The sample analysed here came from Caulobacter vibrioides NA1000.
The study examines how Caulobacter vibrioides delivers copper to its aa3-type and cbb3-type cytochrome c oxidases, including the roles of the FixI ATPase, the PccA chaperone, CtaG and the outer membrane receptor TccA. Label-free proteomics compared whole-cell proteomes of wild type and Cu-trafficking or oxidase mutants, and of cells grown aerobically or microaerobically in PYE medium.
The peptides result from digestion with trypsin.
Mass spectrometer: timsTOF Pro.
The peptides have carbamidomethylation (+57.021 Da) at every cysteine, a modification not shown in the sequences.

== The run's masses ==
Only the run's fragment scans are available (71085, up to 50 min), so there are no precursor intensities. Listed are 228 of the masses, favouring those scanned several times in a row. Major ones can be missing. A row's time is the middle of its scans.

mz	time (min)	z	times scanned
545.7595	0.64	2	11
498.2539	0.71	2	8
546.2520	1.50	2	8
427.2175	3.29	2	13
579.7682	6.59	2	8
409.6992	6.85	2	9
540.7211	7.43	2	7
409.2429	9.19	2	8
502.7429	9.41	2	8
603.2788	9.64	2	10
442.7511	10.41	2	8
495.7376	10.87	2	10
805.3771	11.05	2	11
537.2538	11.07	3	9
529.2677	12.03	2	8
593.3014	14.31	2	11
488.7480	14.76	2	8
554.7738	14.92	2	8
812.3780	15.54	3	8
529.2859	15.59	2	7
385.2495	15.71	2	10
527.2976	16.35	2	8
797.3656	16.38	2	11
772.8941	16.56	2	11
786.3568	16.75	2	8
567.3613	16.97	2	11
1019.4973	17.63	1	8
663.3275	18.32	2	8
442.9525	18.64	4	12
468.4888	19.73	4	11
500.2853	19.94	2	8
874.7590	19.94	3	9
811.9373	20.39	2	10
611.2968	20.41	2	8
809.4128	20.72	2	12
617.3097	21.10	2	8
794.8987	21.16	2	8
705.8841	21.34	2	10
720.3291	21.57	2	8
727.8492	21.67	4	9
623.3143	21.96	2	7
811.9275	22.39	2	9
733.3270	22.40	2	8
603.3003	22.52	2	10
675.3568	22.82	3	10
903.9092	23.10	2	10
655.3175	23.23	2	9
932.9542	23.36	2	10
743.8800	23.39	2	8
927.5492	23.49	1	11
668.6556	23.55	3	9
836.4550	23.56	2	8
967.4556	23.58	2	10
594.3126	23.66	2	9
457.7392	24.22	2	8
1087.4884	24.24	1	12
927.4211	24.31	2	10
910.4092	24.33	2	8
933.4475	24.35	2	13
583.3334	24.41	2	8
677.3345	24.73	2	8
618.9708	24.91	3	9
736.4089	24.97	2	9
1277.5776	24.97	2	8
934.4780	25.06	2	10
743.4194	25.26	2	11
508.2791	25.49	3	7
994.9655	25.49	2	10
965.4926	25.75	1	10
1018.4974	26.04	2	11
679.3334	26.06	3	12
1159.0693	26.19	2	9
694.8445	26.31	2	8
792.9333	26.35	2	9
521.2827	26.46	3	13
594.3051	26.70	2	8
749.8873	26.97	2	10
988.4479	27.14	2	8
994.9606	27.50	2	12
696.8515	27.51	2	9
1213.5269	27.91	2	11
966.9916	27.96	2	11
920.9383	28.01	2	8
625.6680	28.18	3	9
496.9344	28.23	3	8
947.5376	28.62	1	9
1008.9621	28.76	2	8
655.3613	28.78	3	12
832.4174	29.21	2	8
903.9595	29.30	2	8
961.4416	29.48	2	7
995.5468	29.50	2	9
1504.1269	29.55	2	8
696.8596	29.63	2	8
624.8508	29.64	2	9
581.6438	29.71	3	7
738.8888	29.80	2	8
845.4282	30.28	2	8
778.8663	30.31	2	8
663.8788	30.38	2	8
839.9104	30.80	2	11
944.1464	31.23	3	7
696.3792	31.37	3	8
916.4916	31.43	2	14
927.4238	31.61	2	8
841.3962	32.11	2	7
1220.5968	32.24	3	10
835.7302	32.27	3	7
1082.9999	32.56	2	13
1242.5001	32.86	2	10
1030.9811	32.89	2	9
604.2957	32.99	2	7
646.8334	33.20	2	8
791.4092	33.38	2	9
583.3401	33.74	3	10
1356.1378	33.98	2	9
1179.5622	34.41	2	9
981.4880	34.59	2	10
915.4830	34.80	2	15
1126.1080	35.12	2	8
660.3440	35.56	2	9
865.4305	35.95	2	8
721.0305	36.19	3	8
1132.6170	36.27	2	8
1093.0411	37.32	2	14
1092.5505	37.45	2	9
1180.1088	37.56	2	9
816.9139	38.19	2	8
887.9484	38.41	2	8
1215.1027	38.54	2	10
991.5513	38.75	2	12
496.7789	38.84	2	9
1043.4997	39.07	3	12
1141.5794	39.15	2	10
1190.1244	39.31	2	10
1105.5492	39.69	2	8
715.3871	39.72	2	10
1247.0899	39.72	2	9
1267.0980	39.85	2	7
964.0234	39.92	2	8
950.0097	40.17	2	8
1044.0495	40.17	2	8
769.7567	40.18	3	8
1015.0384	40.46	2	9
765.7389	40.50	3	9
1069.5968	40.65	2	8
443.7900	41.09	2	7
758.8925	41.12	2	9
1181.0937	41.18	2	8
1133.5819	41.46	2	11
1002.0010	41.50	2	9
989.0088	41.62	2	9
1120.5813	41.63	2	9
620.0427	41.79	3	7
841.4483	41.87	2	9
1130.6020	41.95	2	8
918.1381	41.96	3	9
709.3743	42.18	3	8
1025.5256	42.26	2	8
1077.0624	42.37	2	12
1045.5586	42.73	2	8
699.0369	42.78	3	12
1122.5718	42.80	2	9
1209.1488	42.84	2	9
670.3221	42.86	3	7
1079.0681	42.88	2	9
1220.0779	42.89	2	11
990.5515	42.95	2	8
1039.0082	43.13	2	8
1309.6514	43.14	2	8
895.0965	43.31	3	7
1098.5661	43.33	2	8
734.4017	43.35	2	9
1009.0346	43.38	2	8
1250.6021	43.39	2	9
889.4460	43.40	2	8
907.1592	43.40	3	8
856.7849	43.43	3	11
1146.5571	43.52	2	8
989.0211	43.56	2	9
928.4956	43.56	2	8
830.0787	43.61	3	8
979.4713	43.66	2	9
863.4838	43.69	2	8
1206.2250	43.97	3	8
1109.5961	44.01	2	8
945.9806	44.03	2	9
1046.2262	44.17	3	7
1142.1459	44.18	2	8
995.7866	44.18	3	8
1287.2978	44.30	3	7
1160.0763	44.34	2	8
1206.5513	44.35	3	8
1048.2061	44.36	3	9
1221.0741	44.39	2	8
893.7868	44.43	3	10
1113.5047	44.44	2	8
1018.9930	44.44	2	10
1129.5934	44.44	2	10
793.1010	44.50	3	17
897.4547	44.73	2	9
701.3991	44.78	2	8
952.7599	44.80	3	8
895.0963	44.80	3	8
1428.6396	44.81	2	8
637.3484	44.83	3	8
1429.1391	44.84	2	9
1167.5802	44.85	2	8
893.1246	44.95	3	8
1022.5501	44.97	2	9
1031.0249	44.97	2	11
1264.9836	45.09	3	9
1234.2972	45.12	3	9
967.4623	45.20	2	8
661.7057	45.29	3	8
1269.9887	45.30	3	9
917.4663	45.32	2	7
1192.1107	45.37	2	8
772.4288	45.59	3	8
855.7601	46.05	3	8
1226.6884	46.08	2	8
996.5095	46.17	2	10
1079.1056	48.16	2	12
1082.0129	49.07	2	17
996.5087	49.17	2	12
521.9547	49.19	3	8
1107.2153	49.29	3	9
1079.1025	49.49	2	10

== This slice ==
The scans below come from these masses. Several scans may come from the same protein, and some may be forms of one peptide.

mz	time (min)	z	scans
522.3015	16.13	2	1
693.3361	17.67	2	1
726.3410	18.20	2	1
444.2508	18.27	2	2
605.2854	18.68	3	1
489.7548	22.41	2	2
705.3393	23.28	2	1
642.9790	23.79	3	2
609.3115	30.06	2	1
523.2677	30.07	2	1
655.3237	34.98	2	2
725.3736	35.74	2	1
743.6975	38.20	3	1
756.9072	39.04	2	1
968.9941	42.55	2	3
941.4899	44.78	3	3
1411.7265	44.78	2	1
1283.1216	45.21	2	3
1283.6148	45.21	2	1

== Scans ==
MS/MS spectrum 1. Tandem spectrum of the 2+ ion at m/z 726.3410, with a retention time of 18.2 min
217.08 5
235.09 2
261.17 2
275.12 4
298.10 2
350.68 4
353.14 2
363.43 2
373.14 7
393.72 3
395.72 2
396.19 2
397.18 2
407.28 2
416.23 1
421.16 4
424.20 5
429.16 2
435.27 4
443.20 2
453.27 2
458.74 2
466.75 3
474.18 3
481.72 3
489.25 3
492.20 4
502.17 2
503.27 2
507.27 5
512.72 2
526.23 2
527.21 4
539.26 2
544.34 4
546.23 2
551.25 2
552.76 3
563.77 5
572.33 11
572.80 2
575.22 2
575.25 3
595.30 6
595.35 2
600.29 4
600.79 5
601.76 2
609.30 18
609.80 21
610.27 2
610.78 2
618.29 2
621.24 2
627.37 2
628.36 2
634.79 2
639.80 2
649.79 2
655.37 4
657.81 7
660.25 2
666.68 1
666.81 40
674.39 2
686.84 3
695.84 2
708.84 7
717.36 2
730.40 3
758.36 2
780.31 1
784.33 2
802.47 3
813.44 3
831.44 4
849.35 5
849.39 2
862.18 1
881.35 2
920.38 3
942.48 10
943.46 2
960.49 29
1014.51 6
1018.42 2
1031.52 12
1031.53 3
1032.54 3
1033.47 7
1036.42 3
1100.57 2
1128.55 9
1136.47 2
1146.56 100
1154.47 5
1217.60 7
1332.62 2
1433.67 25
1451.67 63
Best match: LALHHTGTEADADT (secure)
Marked peaks: 1146.56 (b11), 1451.67 (precursor), 666.81 (b13++), 960.49 (b9), 609.80 (b12++ isotope), 609.30 (b12++), 572.33 (b5), 942.48 (b9-H2O), 1128.55 (b11-H2O), 1217.60 (b12), 657.81 (b13-H2O++), 1154.47 (y11), 507.27 (b10-H2O++), 217.08 (y2-H2O), 600.29 (b12-H2O++), 435.27 (b4), 421.16 (y4), 492.20 (y5), 655.37 (b6-H2O), 831.44 (b8), 275.12 (int. HH), 813.44 (b8-H2O), 1031.53 (b10), 730.40 (b7), 474.18 (y5-H2O), 489.25 (int. LHHT), 407.28 (a4), 621.24 (y6), 235.09 (y2), 1332.62 (b13), 1136.47 (y11-H2O), 416.23 (b8++)

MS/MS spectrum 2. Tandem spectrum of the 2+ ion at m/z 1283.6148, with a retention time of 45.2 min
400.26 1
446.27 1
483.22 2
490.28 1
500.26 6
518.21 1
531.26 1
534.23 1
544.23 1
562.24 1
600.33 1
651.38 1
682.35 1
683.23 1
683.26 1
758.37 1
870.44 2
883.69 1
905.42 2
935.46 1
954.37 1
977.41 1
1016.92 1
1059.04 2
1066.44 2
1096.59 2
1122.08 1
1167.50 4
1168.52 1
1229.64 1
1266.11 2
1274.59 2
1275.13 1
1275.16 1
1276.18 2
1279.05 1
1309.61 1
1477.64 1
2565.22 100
Best match: AGQSSMDEFLTGLSGTLN[Deamidated]GVVNGPGR as its M+1 isotope (uncertain)
Marked peaks: 2565.22 (precursor), 500.26 (y5), 1167.50 (b11), 1066.44 (b10), 870.44 (y9), 1274.59 (precursor-NH3++)

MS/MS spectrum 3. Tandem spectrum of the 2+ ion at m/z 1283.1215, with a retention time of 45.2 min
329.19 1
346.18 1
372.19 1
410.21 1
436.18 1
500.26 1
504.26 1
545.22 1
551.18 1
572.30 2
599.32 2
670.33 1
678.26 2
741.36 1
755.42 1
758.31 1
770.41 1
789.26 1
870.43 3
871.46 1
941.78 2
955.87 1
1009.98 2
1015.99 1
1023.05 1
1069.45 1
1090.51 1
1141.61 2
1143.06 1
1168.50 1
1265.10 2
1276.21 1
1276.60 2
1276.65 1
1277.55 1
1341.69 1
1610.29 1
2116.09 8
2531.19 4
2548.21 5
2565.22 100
Best match: AGQSSMDEFLTGLSGTLN[Deamidated]GVVNGPGR (favoured)
Marked peaks: 2565.22 (precursor), 870.43 (y9), 599.32 (y6), 1141.61 (y12), 789.26 (b8-NH3), 1341.69 (y14), 329.19 (y3), 871.46 (y18-H2O++), 500.26 (y5), 755.42 (y8)

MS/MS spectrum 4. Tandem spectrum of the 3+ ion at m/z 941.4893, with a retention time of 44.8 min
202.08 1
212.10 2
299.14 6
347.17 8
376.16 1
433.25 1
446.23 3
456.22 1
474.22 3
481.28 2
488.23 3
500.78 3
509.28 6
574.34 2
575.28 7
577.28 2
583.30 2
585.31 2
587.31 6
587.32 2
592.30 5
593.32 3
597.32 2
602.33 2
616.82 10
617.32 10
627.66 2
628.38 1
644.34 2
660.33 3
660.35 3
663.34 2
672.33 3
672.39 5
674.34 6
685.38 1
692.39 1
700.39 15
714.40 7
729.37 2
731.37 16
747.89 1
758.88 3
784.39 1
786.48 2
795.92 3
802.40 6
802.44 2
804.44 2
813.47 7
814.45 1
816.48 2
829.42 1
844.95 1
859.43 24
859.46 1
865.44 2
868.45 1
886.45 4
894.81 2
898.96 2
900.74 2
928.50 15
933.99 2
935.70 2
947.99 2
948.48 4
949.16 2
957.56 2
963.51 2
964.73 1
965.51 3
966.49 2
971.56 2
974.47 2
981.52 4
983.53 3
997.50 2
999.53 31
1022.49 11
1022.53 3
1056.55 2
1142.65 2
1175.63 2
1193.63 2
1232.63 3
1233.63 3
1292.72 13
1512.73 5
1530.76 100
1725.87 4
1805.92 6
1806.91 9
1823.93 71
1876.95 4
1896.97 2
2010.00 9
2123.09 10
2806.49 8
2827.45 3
Best match: VSGTELLLDAPPVPNSPLYGAGVEVGDR (secure)
Marked peaks: 1530.76 (y15), 1823.93 (y18), 999.53 (b10), 859.43 (y9), 731.37 (y7), 700.39 (b7), 928.50 (b9), 1292.72 (b13), 1022.49 (y10), 617.32 (y12++ isotope), 616.82 (y12++), 2123.09 (y21), 2010.00 (y20), 1806.91 (y18-NH3), 347.17 (y3), 813.47 (b8), 575.28 (y5), 674.34 (y6), 299.14 (int. PNS), 1805.92 (y18-H2O), 587.31 (b6), 802.40 (y8), 1512.73 (y15-H2O), 672.39 (a7), 981.52 (b10-H2O), 1876.95 (y19-H2O), 1233.63 (y12 isotope), 1232.63 (y12), 474.22 (b5), 446.23 (y4), 660.33 (y13++), 212.10 (int. PN), 1175.63 (b12-H2O), 1193.63 (b12), 947.99 (y19++), 784.39 (y8-H2O), 456.22 (b5-H2O)

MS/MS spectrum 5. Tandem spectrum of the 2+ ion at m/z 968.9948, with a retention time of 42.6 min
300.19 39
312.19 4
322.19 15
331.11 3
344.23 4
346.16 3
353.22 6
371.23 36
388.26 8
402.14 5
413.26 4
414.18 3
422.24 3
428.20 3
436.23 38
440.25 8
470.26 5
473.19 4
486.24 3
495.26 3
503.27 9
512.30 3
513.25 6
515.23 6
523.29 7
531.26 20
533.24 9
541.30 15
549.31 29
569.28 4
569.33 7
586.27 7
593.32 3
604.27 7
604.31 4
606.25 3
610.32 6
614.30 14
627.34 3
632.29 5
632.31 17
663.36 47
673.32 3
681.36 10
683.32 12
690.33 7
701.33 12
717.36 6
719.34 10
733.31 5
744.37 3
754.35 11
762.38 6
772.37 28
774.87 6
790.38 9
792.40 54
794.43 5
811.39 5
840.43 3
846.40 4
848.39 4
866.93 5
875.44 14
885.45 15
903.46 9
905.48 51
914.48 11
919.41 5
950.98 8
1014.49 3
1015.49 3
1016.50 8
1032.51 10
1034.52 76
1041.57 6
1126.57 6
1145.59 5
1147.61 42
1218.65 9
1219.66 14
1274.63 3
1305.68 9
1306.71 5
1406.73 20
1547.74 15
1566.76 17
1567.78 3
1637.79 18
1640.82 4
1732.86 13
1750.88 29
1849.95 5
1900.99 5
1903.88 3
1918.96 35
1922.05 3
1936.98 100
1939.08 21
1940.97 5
Best match: SVLACTSALELENLNFR (secure)
Marked peaks: 1936.98 (precursor), 1034.52 (y8), 792.40 (y6), 905.48 (y7), 663.36 (y5), 1147.61 (y9), 300.19 (b3), 436.23 (y3), 371.23 (b4), 1750.88 (y15), 549.31 (y4), 772.37 (b8-H2O), 1406.73 (y12), 531.26 (b5), 1637.79 (y14), 632.31 (b6), 1566.76 (y13), 885.45 (b9-H2O), 322.19 (y2), 614.30 (b6-H2O), 1219.66 (y10 isotope), 1732.86 (y15-H2O), 701.33 (b7-H2O), 1032.51 (b10), 719.34 (b7), 790.38 (b8), 1218.65 (y10), 1305.68 (y11), 903.46 (b9), 503.27 (a5), 762.38 (a8), 353.22 (b4-H2O), 513.25 (b5-H2O), 774.87 (y13-H2O++), 866.93 (y15-H2O++), 1145.59 (b11), 1849.95 (y16), 470.26 (int. LENL), 604.31 (a6), 1274.63 (b12), 1015.49 (b10-H2O isotope), 1014.49 (b10-H2O)

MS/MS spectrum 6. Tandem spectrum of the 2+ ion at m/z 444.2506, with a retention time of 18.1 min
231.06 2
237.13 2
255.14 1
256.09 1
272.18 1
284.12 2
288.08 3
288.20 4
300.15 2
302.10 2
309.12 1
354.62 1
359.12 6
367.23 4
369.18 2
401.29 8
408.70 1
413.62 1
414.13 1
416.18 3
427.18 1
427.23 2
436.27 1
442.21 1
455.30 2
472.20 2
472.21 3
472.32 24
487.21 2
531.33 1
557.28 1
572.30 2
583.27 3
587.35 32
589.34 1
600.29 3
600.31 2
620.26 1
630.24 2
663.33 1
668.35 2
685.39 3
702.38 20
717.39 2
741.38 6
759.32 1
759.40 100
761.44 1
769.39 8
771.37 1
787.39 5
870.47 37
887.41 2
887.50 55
Best match: KGDDALLR (secure)
Marked peaks: 759.40 (y7), 887.50 (precursor), 587.35 (y5), 472.32 (y4), 702.38 (y6), 401.29 (y3), 359.12 (int. GDDA), 741.38 (y7-H2O), 288.20 (y2), 583.27 (b6-NH3), 416.18 (b4), 288.08 (int. GDD), 600.29 (b6), 455.30 (y4-NH3), 302.10 (int. DDA), 487.21 (b5), 572.30 (a6), 231.06 (int. DD)

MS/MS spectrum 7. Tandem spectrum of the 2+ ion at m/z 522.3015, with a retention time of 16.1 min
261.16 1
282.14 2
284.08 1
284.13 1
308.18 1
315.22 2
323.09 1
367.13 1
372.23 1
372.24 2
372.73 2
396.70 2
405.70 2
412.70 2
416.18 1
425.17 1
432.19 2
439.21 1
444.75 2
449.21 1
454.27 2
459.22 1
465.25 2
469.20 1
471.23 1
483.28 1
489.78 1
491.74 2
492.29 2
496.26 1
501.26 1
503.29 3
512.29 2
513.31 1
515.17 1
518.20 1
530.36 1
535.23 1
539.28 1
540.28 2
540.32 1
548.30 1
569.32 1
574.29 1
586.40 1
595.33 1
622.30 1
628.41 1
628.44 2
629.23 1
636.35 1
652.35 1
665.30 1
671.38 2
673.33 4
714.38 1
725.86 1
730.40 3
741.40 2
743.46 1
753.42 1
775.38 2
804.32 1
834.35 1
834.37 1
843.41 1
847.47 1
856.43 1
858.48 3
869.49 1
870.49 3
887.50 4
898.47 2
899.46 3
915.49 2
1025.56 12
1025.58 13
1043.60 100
Relative to scan 6, the neutral mass is about 156.10 Da heavier. Shared peaks include scan 6's b4. Shifted by that mass: that scan's y5 to 743.46 (y6 here), y6 to 858.48 (y7 here), y7 to 915.49 (y8 here).
Best match: KGDDALLRR (probable)
Marked peaks: 1043.60 (precursor), 858.48 (y7), 898.47 (y8-NH3), 915.49 (y8), 284.13 (b3-NH3), 869.49 (b8), 372.23 (y6++), 743.46 (y6), 416.18 (b4), 469.20 (b5-H2O)

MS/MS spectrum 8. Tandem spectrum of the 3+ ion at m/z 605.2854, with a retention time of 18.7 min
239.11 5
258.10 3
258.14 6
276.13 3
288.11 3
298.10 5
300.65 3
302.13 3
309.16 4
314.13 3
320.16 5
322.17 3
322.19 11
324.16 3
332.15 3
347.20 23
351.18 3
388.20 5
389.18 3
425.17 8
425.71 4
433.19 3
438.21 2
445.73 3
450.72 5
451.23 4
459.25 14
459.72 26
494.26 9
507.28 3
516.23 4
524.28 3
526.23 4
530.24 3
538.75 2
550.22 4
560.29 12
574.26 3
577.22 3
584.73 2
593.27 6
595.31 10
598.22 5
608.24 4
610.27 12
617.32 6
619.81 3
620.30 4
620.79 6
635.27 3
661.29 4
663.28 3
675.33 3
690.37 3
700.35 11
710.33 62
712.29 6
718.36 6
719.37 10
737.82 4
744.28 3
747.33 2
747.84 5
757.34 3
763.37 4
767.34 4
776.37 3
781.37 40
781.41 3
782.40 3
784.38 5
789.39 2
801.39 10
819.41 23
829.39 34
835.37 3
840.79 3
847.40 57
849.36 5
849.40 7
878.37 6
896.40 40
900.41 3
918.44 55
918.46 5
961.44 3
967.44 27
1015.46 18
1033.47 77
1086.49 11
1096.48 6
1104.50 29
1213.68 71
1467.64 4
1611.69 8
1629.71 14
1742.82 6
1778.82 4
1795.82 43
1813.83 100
Best match: ALHHTGTEADADTFAEK (secure)
Marked peaks: 1813.83 (precursor), 1033.47 (b10), 710.33 (y6), 847.40 (b8), 918.44 (b9), 896.40 (y8), 781.37 (y7), 829.39 (b8-H2O), 1104.50 (b11), 967.44 (y9), 459.72 (b9++), 819.41 (a8), 347.20 (y3), 1015.46 (b10-H2O), 1629.71 (y15), 459.25 (b4), 560.29 (b5), 610.27 (b12++), 322.19 (b3), 700.35 (b7-H2O), 1086.49 (b11-H2O), 595.31 (y5), 494.26 (y4), 1611.69 (y15-H2O), 718.36 (b7), 617.32 (b6), 1096.48 (y10), 258.14 (y2-H2O), 239.11 (int. HT), 450.72 (b9-H2O++), 737.82 (y14-H2O++), 763.37 (y7-H2O), 309.16 (b6++), 1467.64 (b14), 302.13 (int. TEA), 433.19 (int. HHTG), 690.37 (a7)

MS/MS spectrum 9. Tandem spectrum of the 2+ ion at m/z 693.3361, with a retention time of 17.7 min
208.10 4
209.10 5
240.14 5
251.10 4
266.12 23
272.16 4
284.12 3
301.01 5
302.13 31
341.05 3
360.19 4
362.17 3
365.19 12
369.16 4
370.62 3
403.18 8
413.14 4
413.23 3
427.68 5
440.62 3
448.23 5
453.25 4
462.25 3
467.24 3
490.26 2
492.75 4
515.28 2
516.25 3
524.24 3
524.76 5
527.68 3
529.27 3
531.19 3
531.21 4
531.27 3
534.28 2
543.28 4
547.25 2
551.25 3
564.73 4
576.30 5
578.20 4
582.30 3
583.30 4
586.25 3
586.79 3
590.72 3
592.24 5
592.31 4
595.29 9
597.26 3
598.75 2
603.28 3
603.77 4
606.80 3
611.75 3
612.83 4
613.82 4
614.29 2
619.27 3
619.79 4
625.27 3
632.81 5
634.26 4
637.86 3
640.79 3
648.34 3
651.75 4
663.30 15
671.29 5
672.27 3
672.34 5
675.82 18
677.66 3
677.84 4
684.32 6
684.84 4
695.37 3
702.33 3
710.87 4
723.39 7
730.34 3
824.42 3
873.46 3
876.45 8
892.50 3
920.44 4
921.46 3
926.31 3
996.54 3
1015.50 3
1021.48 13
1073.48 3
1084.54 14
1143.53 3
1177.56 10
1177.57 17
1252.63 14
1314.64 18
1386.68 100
Best match: AHGVTEKPYTPAD (secure)
Marked peaks: 302.13 (y3), 266.12 (b3), 1314.64 (y12), 1177.57 (y11), 663.30 (y6), 1252.63 (b12), 1084.54 (b10), 1021.48 (y9), 365.19 (b4), 595.29 (b6), 403.18 (y4), 723.39 (b7), 448.23 (b5-H2O), 209.10 (b2), 920.44 (y8), 582.30 (b11-H2O++), 362.17 (int. PYT), 284.12 (y3-H2O)

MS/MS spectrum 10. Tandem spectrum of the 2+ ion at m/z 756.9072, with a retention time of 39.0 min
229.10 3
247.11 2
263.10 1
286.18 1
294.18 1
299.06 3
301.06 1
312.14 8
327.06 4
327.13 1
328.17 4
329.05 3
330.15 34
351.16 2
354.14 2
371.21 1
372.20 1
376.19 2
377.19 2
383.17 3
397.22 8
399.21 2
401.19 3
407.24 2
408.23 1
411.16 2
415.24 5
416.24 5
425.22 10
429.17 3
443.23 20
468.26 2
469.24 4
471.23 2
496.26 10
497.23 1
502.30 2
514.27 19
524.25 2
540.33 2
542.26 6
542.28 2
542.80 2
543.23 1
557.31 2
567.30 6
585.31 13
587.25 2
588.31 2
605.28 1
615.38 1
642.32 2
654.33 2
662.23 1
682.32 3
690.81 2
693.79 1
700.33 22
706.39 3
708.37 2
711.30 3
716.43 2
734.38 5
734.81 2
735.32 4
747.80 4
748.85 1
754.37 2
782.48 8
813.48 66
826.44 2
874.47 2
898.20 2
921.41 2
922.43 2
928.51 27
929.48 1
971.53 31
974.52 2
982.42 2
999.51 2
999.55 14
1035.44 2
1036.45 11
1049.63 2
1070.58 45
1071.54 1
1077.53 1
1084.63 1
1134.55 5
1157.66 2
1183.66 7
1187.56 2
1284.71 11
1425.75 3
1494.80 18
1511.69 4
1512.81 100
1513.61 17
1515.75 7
Best match: PMTIAADPTLEVVR (secure)
Marked peaks: 1512.81 (precursor), 813.48 (y7), 1070.58 (y10), 330.15 (b3), 928.51 (y8), 700.33 (b7), 443.23 (b4), 514.27 (b5), 999.55 (y9), 585.31 (b6), 1284.71 (y12), 425.22 (b4-H2O), 496.26 (b5-H2O), 312.14 (b3-H2O), 1183.66 (y11), 567.30 (b6-H2O), 415.24 (a4), 682.32 (b7-H2O), 229.10 (b2), 502.30 (y4), 716.43 (y6), 407.24 (y7++), 557.31 (a6), 615.38 (y5), 286.18 (int. TIA)

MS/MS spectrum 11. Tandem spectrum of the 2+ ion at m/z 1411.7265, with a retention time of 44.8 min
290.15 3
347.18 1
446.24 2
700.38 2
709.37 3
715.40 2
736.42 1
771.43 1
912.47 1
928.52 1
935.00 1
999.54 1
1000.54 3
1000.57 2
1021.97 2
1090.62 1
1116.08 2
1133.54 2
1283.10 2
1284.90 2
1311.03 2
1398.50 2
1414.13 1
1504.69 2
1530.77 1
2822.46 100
The same neutral mass as scan 4, at another charge and at about the same time. Shared peaks include scan 4's b7, b9, b10, y3, y4 and y15.
Best match: VSGTELLLDAPPVPNSPLYGAGVEVGDR (uncertain)
Marked peaks: 290.15 (y2), 446.24 (y4), 700.38 (b7), 347.18 (y3), 999.54 (b10), 928.52 (b9), 1530.77 (y15), 912.47 (y18++)

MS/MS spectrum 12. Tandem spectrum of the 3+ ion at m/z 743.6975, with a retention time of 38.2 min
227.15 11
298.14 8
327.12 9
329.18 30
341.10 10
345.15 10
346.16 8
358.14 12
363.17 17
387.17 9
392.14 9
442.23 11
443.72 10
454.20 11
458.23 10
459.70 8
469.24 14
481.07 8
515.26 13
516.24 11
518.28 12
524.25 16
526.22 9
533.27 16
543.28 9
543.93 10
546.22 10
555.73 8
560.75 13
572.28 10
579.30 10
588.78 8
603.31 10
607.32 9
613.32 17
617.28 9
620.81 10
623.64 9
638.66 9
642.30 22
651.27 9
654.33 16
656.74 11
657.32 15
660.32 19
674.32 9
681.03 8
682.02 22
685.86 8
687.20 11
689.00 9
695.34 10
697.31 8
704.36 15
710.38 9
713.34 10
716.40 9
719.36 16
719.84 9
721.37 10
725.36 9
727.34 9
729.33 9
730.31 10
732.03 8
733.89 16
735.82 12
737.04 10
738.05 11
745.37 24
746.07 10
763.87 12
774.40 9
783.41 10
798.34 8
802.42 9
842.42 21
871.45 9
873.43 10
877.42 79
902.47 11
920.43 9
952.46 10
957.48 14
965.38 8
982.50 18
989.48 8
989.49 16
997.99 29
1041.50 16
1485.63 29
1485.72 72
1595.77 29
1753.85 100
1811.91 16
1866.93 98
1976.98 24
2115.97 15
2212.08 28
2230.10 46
Best match: FSQLGTASHELFHAWNVER (secure)
Marked peaks: 1753.85 (y15), 1866.93 (y16), 877.42 (y15++), 329.18 (int. SQL), 997.99 (y17++), 1595.77 (y13), 1976.98 (y17-H2O), 642.30 (y10-NH3++), 363.17 (b3), 719.36 (y11++), 533.27 (b5), 1041.50 (y18++), 515.26 (b5-H2O), 763.87 (b14++), 516.24 (b5-NH3), 345.15 (b3-H2O), 458.23 (b4-H2O), 719.84 (b13-NH3++), 617.28 (b6-NH3), 774.40 (y6), 989.48 (y17-NH3++)

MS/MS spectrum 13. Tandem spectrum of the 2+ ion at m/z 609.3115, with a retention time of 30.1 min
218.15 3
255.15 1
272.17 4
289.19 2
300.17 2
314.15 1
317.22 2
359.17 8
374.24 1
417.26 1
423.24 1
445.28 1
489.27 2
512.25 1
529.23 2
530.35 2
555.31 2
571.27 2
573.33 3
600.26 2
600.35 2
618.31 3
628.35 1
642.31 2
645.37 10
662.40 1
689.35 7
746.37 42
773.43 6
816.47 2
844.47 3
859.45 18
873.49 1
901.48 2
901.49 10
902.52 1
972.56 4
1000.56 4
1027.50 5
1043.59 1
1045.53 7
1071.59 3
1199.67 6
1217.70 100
Best match: TAWLGAEAEAAK (secure)
Marked peaks: 746.37 (y8), 859.45 (y9), 359.17 (b3), 1045.53 (y10), 689.35 (y7), 618.31 (y6), 218.15 (y2), 289.19 (y3), 489.27 (y5)
Probably co-isolated: RFLLDQAGVAK (2+, m/z 609.35): 317.22 (y3), 374.24 (y4), 417.26 (b3), 445.28 (y5), 530.35 (b4), 573.33 (y6), 645.37 (b5), 773.43 (b6), 901.49 (b8), 1000.56 (b9), 1071.59 (b10)

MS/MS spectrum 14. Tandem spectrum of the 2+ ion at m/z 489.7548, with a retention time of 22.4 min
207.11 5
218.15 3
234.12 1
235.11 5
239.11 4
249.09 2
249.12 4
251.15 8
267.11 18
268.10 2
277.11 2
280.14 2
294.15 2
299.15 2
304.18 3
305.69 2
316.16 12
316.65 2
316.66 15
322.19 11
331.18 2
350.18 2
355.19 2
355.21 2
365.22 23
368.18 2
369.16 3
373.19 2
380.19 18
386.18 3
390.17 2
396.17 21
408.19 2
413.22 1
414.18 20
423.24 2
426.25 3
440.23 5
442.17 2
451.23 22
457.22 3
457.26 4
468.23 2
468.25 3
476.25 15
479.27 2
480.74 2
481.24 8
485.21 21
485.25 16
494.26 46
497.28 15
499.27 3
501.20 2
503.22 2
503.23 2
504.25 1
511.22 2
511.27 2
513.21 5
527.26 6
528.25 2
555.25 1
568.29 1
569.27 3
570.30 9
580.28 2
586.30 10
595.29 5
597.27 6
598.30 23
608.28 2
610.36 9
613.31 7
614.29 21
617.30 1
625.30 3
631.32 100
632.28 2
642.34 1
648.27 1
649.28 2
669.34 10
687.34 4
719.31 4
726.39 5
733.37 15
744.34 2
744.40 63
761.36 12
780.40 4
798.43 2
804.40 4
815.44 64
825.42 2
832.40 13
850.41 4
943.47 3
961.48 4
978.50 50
Best match: YAIHEFAK (secure)
Marked peaks: 631.32 (y5), 815.44 (y7), 744.40 (y6), 978.50 (precursor), 494.26 (y4), 365.22 (y3), 451.23 (int. AIHE), 614.29 (b5), 485.21 (int. HEFA), 396.17 (int. HEF-H2O), 414.18 (int. HEF), 267.11 (int. HE), 380.19 (int. IHE), 485.25 (b4), 476.25 (y4-H2O), 733.37 (a6), 832.40 (b7), 316.16 (y5++), 761.36 (b6), 322.19 (int. AIH), 586.30 (a5), 251.15 (int. IH), 481.24 (precursor-NH3++), 613.31 (y5-H2O), 527.26 (int. IHEF), 207.11 (a2), 235.11 (b2), 726.39 (y6-H2O), 457.26 (a4), 239.11 (int. HE-CO), 804.40 (a7), 218.15 (y2)

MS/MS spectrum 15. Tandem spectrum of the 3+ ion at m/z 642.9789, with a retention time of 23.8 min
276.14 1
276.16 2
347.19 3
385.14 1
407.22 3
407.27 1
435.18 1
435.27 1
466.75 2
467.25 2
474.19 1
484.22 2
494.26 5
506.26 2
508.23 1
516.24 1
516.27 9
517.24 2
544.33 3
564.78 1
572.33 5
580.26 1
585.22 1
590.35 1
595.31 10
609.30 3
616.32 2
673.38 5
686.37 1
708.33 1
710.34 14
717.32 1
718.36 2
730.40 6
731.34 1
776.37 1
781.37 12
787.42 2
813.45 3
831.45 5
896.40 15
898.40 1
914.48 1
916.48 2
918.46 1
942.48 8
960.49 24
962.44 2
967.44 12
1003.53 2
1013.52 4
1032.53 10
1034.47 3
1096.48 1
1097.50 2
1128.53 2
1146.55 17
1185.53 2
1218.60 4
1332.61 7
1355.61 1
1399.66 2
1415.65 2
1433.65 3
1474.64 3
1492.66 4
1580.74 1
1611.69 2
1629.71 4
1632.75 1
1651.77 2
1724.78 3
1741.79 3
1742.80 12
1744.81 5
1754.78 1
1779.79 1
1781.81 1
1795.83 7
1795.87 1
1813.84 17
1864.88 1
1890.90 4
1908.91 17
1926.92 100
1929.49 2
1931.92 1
Compared with scan 8, the neutral mass is about 113.08 Da heavier. Shared peaks include scan 8's y4, y5, y6, y7, y8, y9, y10 and y15. Shifted by that mass: that scan's b3 to 435.27 (b4 here), b4 to 572.33 (b5 here), b5 to 673.38 (b6 here), b6 to 730.40 (b7 here), b7 to 831.45 (b8 here).
Best match: LALHHTGTEADADTFAEK (secure)
Marked peaks: 1926.92 (precursor), 960.49 (b9), 1146.55 (b11), 1813.84 (y17), 896.40 (y8), 710.34 (y6), 967.44 (y9), 1742.80 (y16), 781.37 (y7), 595.31 (y5), 516.27 (b10++), 942.48 (b9-H2O), 1332.61 (b13), 1795.83 (y17-H2O), 730.40 (b7), 831.45 (b8), 572.33 (b5), 673.38 (b6), 494.26 (y4), 1629.71 (y15), 1013.52 (b10-H2O), 1492.66 (y14), 1433.65 (b14), 347.19 (y3), 1724.78 (y16-H2O), 609.30 (b12++), 407.22 (b8-H2O++), 1474.64 (y14-H2O), 544.33 (a5), 1415.65 (b14-H2O), 1651.77 (b16), 276.16 (y2), 1611.69 (y15-H2O), 1128.53 (b11-H2O), 484.22 (y9++), 1580.74 (b15), 407.27 (a4), 1096.48 (y10), 435.27 (b4), 708.33 (b14-H2O++), 1355.61 (y13)

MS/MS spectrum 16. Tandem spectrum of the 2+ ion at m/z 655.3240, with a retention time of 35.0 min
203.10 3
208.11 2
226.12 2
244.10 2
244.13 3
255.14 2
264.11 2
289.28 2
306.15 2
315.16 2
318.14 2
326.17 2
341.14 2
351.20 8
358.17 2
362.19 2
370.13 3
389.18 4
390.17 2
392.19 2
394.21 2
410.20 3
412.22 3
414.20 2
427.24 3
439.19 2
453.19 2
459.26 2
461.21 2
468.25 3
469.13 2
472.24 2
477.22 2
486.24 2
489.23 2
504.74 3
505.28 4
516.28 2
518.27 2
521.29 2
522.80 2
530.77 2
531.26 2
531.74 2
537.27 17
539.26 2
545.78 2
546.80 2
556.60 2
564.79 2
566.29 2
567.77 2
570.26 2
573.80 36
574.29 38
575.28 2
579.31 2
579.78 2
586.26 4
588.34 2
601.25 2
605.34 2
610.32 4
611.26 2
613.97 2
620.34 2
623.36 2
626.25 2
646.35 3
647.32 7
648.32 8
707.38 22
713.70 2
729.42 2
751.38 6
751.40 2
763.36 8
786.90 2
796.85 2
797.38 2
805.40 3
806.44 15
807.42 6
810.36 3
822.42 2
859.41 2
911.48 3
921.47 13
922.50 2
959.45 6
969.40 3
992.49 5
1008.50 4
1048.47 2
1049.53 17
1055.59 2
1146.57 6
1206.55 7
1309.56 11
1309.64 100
Best match: YPGADVGIGEFGK (secure)
Marked peaks: 1309.64 (precursor), 574.29 (y12++ isotope), 573.80 (y12++), 707.38 (y7), 1049.53 (y11), 537.27 (y5), 806.44 (y8), 921.47 (y9), 351.20 (y3), 959.45 (b10), 1146.57 (y12), 992.49 (y10), 389.18 (b4), 564.79 (y12-H2O++), 226.12 (int. PGA), 318.14 (b3)

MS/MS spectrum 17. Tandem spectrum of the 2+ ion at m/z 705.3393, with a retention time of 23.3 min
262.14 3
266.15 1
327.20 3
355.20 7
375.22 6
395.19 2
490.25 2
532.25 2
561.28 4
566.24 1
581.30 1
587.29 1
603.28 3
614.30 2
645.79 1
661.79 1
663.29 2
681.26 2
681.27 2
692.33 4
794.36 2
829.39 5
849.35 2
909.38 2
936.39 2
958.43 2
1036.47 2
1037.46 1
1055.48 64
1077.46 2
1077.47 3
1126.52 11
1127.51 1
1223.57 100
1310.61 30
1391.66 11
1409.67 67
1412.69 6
Best match: VSPAPEHMADIDK (secure)
Marked peaks: 1223.57 (y11), 1409.67 (precursor), 1055.48 (y9), 1310.61 (y12), 1126.52 (y10), 355.20 (b4), 375.22 (y3), 829.39 (y7), 692.33 (y6), 561.28 (y5), 327.20 (a4), 603.28 (y11-H2O++), 262.14 (y2), 663.29 (int. PAPEHM), 490.25 (y4), 681.26 (int. PEHMAD), 395.19 (int. PAPE), 958.43 (y8), 532.25 (int. PAPEH), 566.24 (int. PEHMA), 266.15 (b3-H2O), 581.30 (b6)

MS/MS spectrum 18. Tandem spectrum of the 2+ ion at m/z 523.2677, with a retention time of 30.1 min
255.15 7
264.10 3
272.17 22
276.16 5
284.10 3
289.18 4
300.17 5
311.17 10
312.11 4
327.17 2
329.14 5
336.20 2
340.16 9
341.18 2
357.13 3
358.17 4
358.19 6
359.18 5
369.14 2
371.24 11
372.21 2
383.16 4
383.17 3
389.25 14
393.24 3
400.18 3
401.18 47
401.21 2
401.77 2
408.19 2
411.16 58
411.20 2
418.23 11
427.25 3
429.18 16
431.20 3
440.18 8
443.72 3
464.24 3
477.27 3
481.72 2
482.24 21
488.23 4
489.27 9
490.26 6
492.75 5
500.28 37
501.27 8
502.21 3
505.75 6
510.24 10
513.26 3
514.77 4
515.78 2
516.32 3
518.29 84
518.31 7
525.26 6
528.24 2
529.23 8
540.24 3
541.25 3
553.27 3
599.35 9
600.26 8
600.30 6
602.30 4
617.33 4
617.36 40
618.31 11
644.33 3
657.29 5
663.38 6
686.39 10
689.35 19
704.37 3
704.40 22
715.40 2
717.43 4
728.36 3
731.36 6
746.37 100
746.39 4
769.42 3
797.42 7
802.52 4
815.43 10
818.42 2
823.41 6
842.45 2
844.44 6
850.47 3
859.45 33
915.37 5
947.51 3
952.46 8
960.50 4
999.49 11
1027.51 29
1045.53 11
Against scan 13, the neutral mass is about 172.09 Da lighter. Recurring here: scan 13's y3, y5, y6, y7, y8 and y9.
Best match: WLGAEAEAAK (secure)
Marked peaks: 746.37 (y8), 859.45 (y9), 272.17 (a2), 689.35 (y7), 418.23 (y4), 618.31 (y6), 1045.53 (precursor), 489.27 (y5), 600.30 (y6-H2O), 300.17 (b2), 329.14 (int. GAEA), 289.18 (y3), 728.36 (y8-H2O)

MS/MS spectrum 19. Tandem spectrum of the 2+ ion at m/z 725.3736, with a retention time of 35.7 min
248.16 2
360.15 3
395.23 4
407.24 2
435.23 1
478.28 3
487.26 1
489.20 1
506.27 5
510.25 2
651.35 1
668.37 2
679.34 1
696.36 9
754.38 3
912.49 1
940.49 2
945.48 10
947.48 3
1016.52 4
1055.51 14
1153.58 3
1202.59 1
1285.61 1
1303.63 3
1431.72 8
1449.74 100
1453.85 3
Best match: RPAELEPFDFTK (probable)
Marked peaks: 1449.74 (precursor), 1055.51 (b9), 696.36 (b6), 395.23 (y3), 1303.63 (b11), 754.38 (y6), 360.15 (int. PFD), 510.25 (y4), 248.16 (y2), 940.49 (b8), 668.37 (a6), 1202.59 (b10), 679.34 (b6-NH3), 487.26 (int. LEPF), 912.49 (a8), 1285.61 (b11-H2O)

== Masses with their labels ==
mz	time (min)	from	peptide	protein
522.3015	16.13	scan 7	KGDDALLRR	lpxI
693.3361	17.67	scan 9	AHGVTEKPYTPAD	M61 glycyl aminopeptidase (A0A0H3CCL1)
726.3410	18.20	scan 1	LALHHTGTEADADT	M61 glycyl aminopeptidase (A0A0H3CCL1)
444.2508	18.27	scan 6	KGDDALLR	lpxI
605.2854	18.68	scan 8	ALHHTGTEADADTFAEK	M61 glycyl aminopeptidase (A0A0H3CCL1)
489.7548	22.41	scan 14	YAIHEFAK	M61 glycyl aminopeptidase (A0A0H3CCL1)
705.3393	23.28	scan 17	VSPAPEHMADIDK	lpxI
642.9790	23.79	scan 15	LALHHTGTEADADTFAEK	M61 glycyl aminopeptidase (A0A0H3CCL1)
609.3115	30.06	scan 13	TAWLGAEAEAAK	M61 glycyl aminopeptidase (A0A0H3CCL1)
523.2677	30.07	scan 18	WLGAEAEAAK	M61 glycyl aminopeptidase (A0A0H3CCL1)
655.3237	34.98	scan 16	YPGADVGIGEFGK	lpxI
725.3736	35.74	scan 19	RPAELEPFDFTK	M61 glycyl aminopeptidase (A0A0H3CCL1)
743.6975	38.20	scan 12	FSQLGTASHELFHAWNVER	M61 glycyl aminopeptidase (A0A0H3CCL1)
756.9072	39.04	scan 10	PMTIAADPTLEVVR	M61 glycyl aminopeptidase (A0A0H3CCL1)
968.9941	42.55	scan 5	SVLACTSALELENLNFR	PilF-related tetratricopeptide repeat protein (A0A0H3C9T5)
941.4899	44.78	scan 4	VSGTELLLDAPPVPNSPLYGAGVEVGDR	M61 glycyl aminopeptidase (A0A0H3CCL1)
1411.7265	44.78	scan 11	VSGTELLLDAPPVPNSPLYGAGVEVGDR (uncertain)	M61 glycyl aminopeptidase (A0A0H3CCL1), if the peptide is right
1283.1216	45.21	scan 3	AGQSSMDEFLTGLSGTLN[Deamidated]GVVNGPGR (uncertain)	M61 glycyl aminopeptidase (A0A0H3CCL1), if the peptide is right
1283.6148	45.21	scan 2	AGQSSMDEFLTGLSGTLN[Deamidated]GVVNGPGR as its M+1 isotope (uncertain)	M61 glycyl aminopeptidase (A0A0H3CCL1), if the peptide is right

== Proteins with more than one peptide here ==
- Scans 1, 4, 8, 9, 10, 12, 13, 14, 15, 18 and 19: 11 peptides of M61 glycyl aminopeptidase (CCNA_02622, A0A0H3CCL1). These scans cover residues 70-77, 216-233, 290-308, 310-321, 437-449, 508-535, 577-590 and 607-618 of its 618 residues. Scans 2, 3 and 11 may belong here too.
- Scans 6, 7, 16 and 17: 4 peptides of UDP-2,3-diacylglucosamine pyrophosphatase LpxI (lpxI, Q9A716). These scans cover residues 44-56, 102-110 and 142-154 of its 280 residues.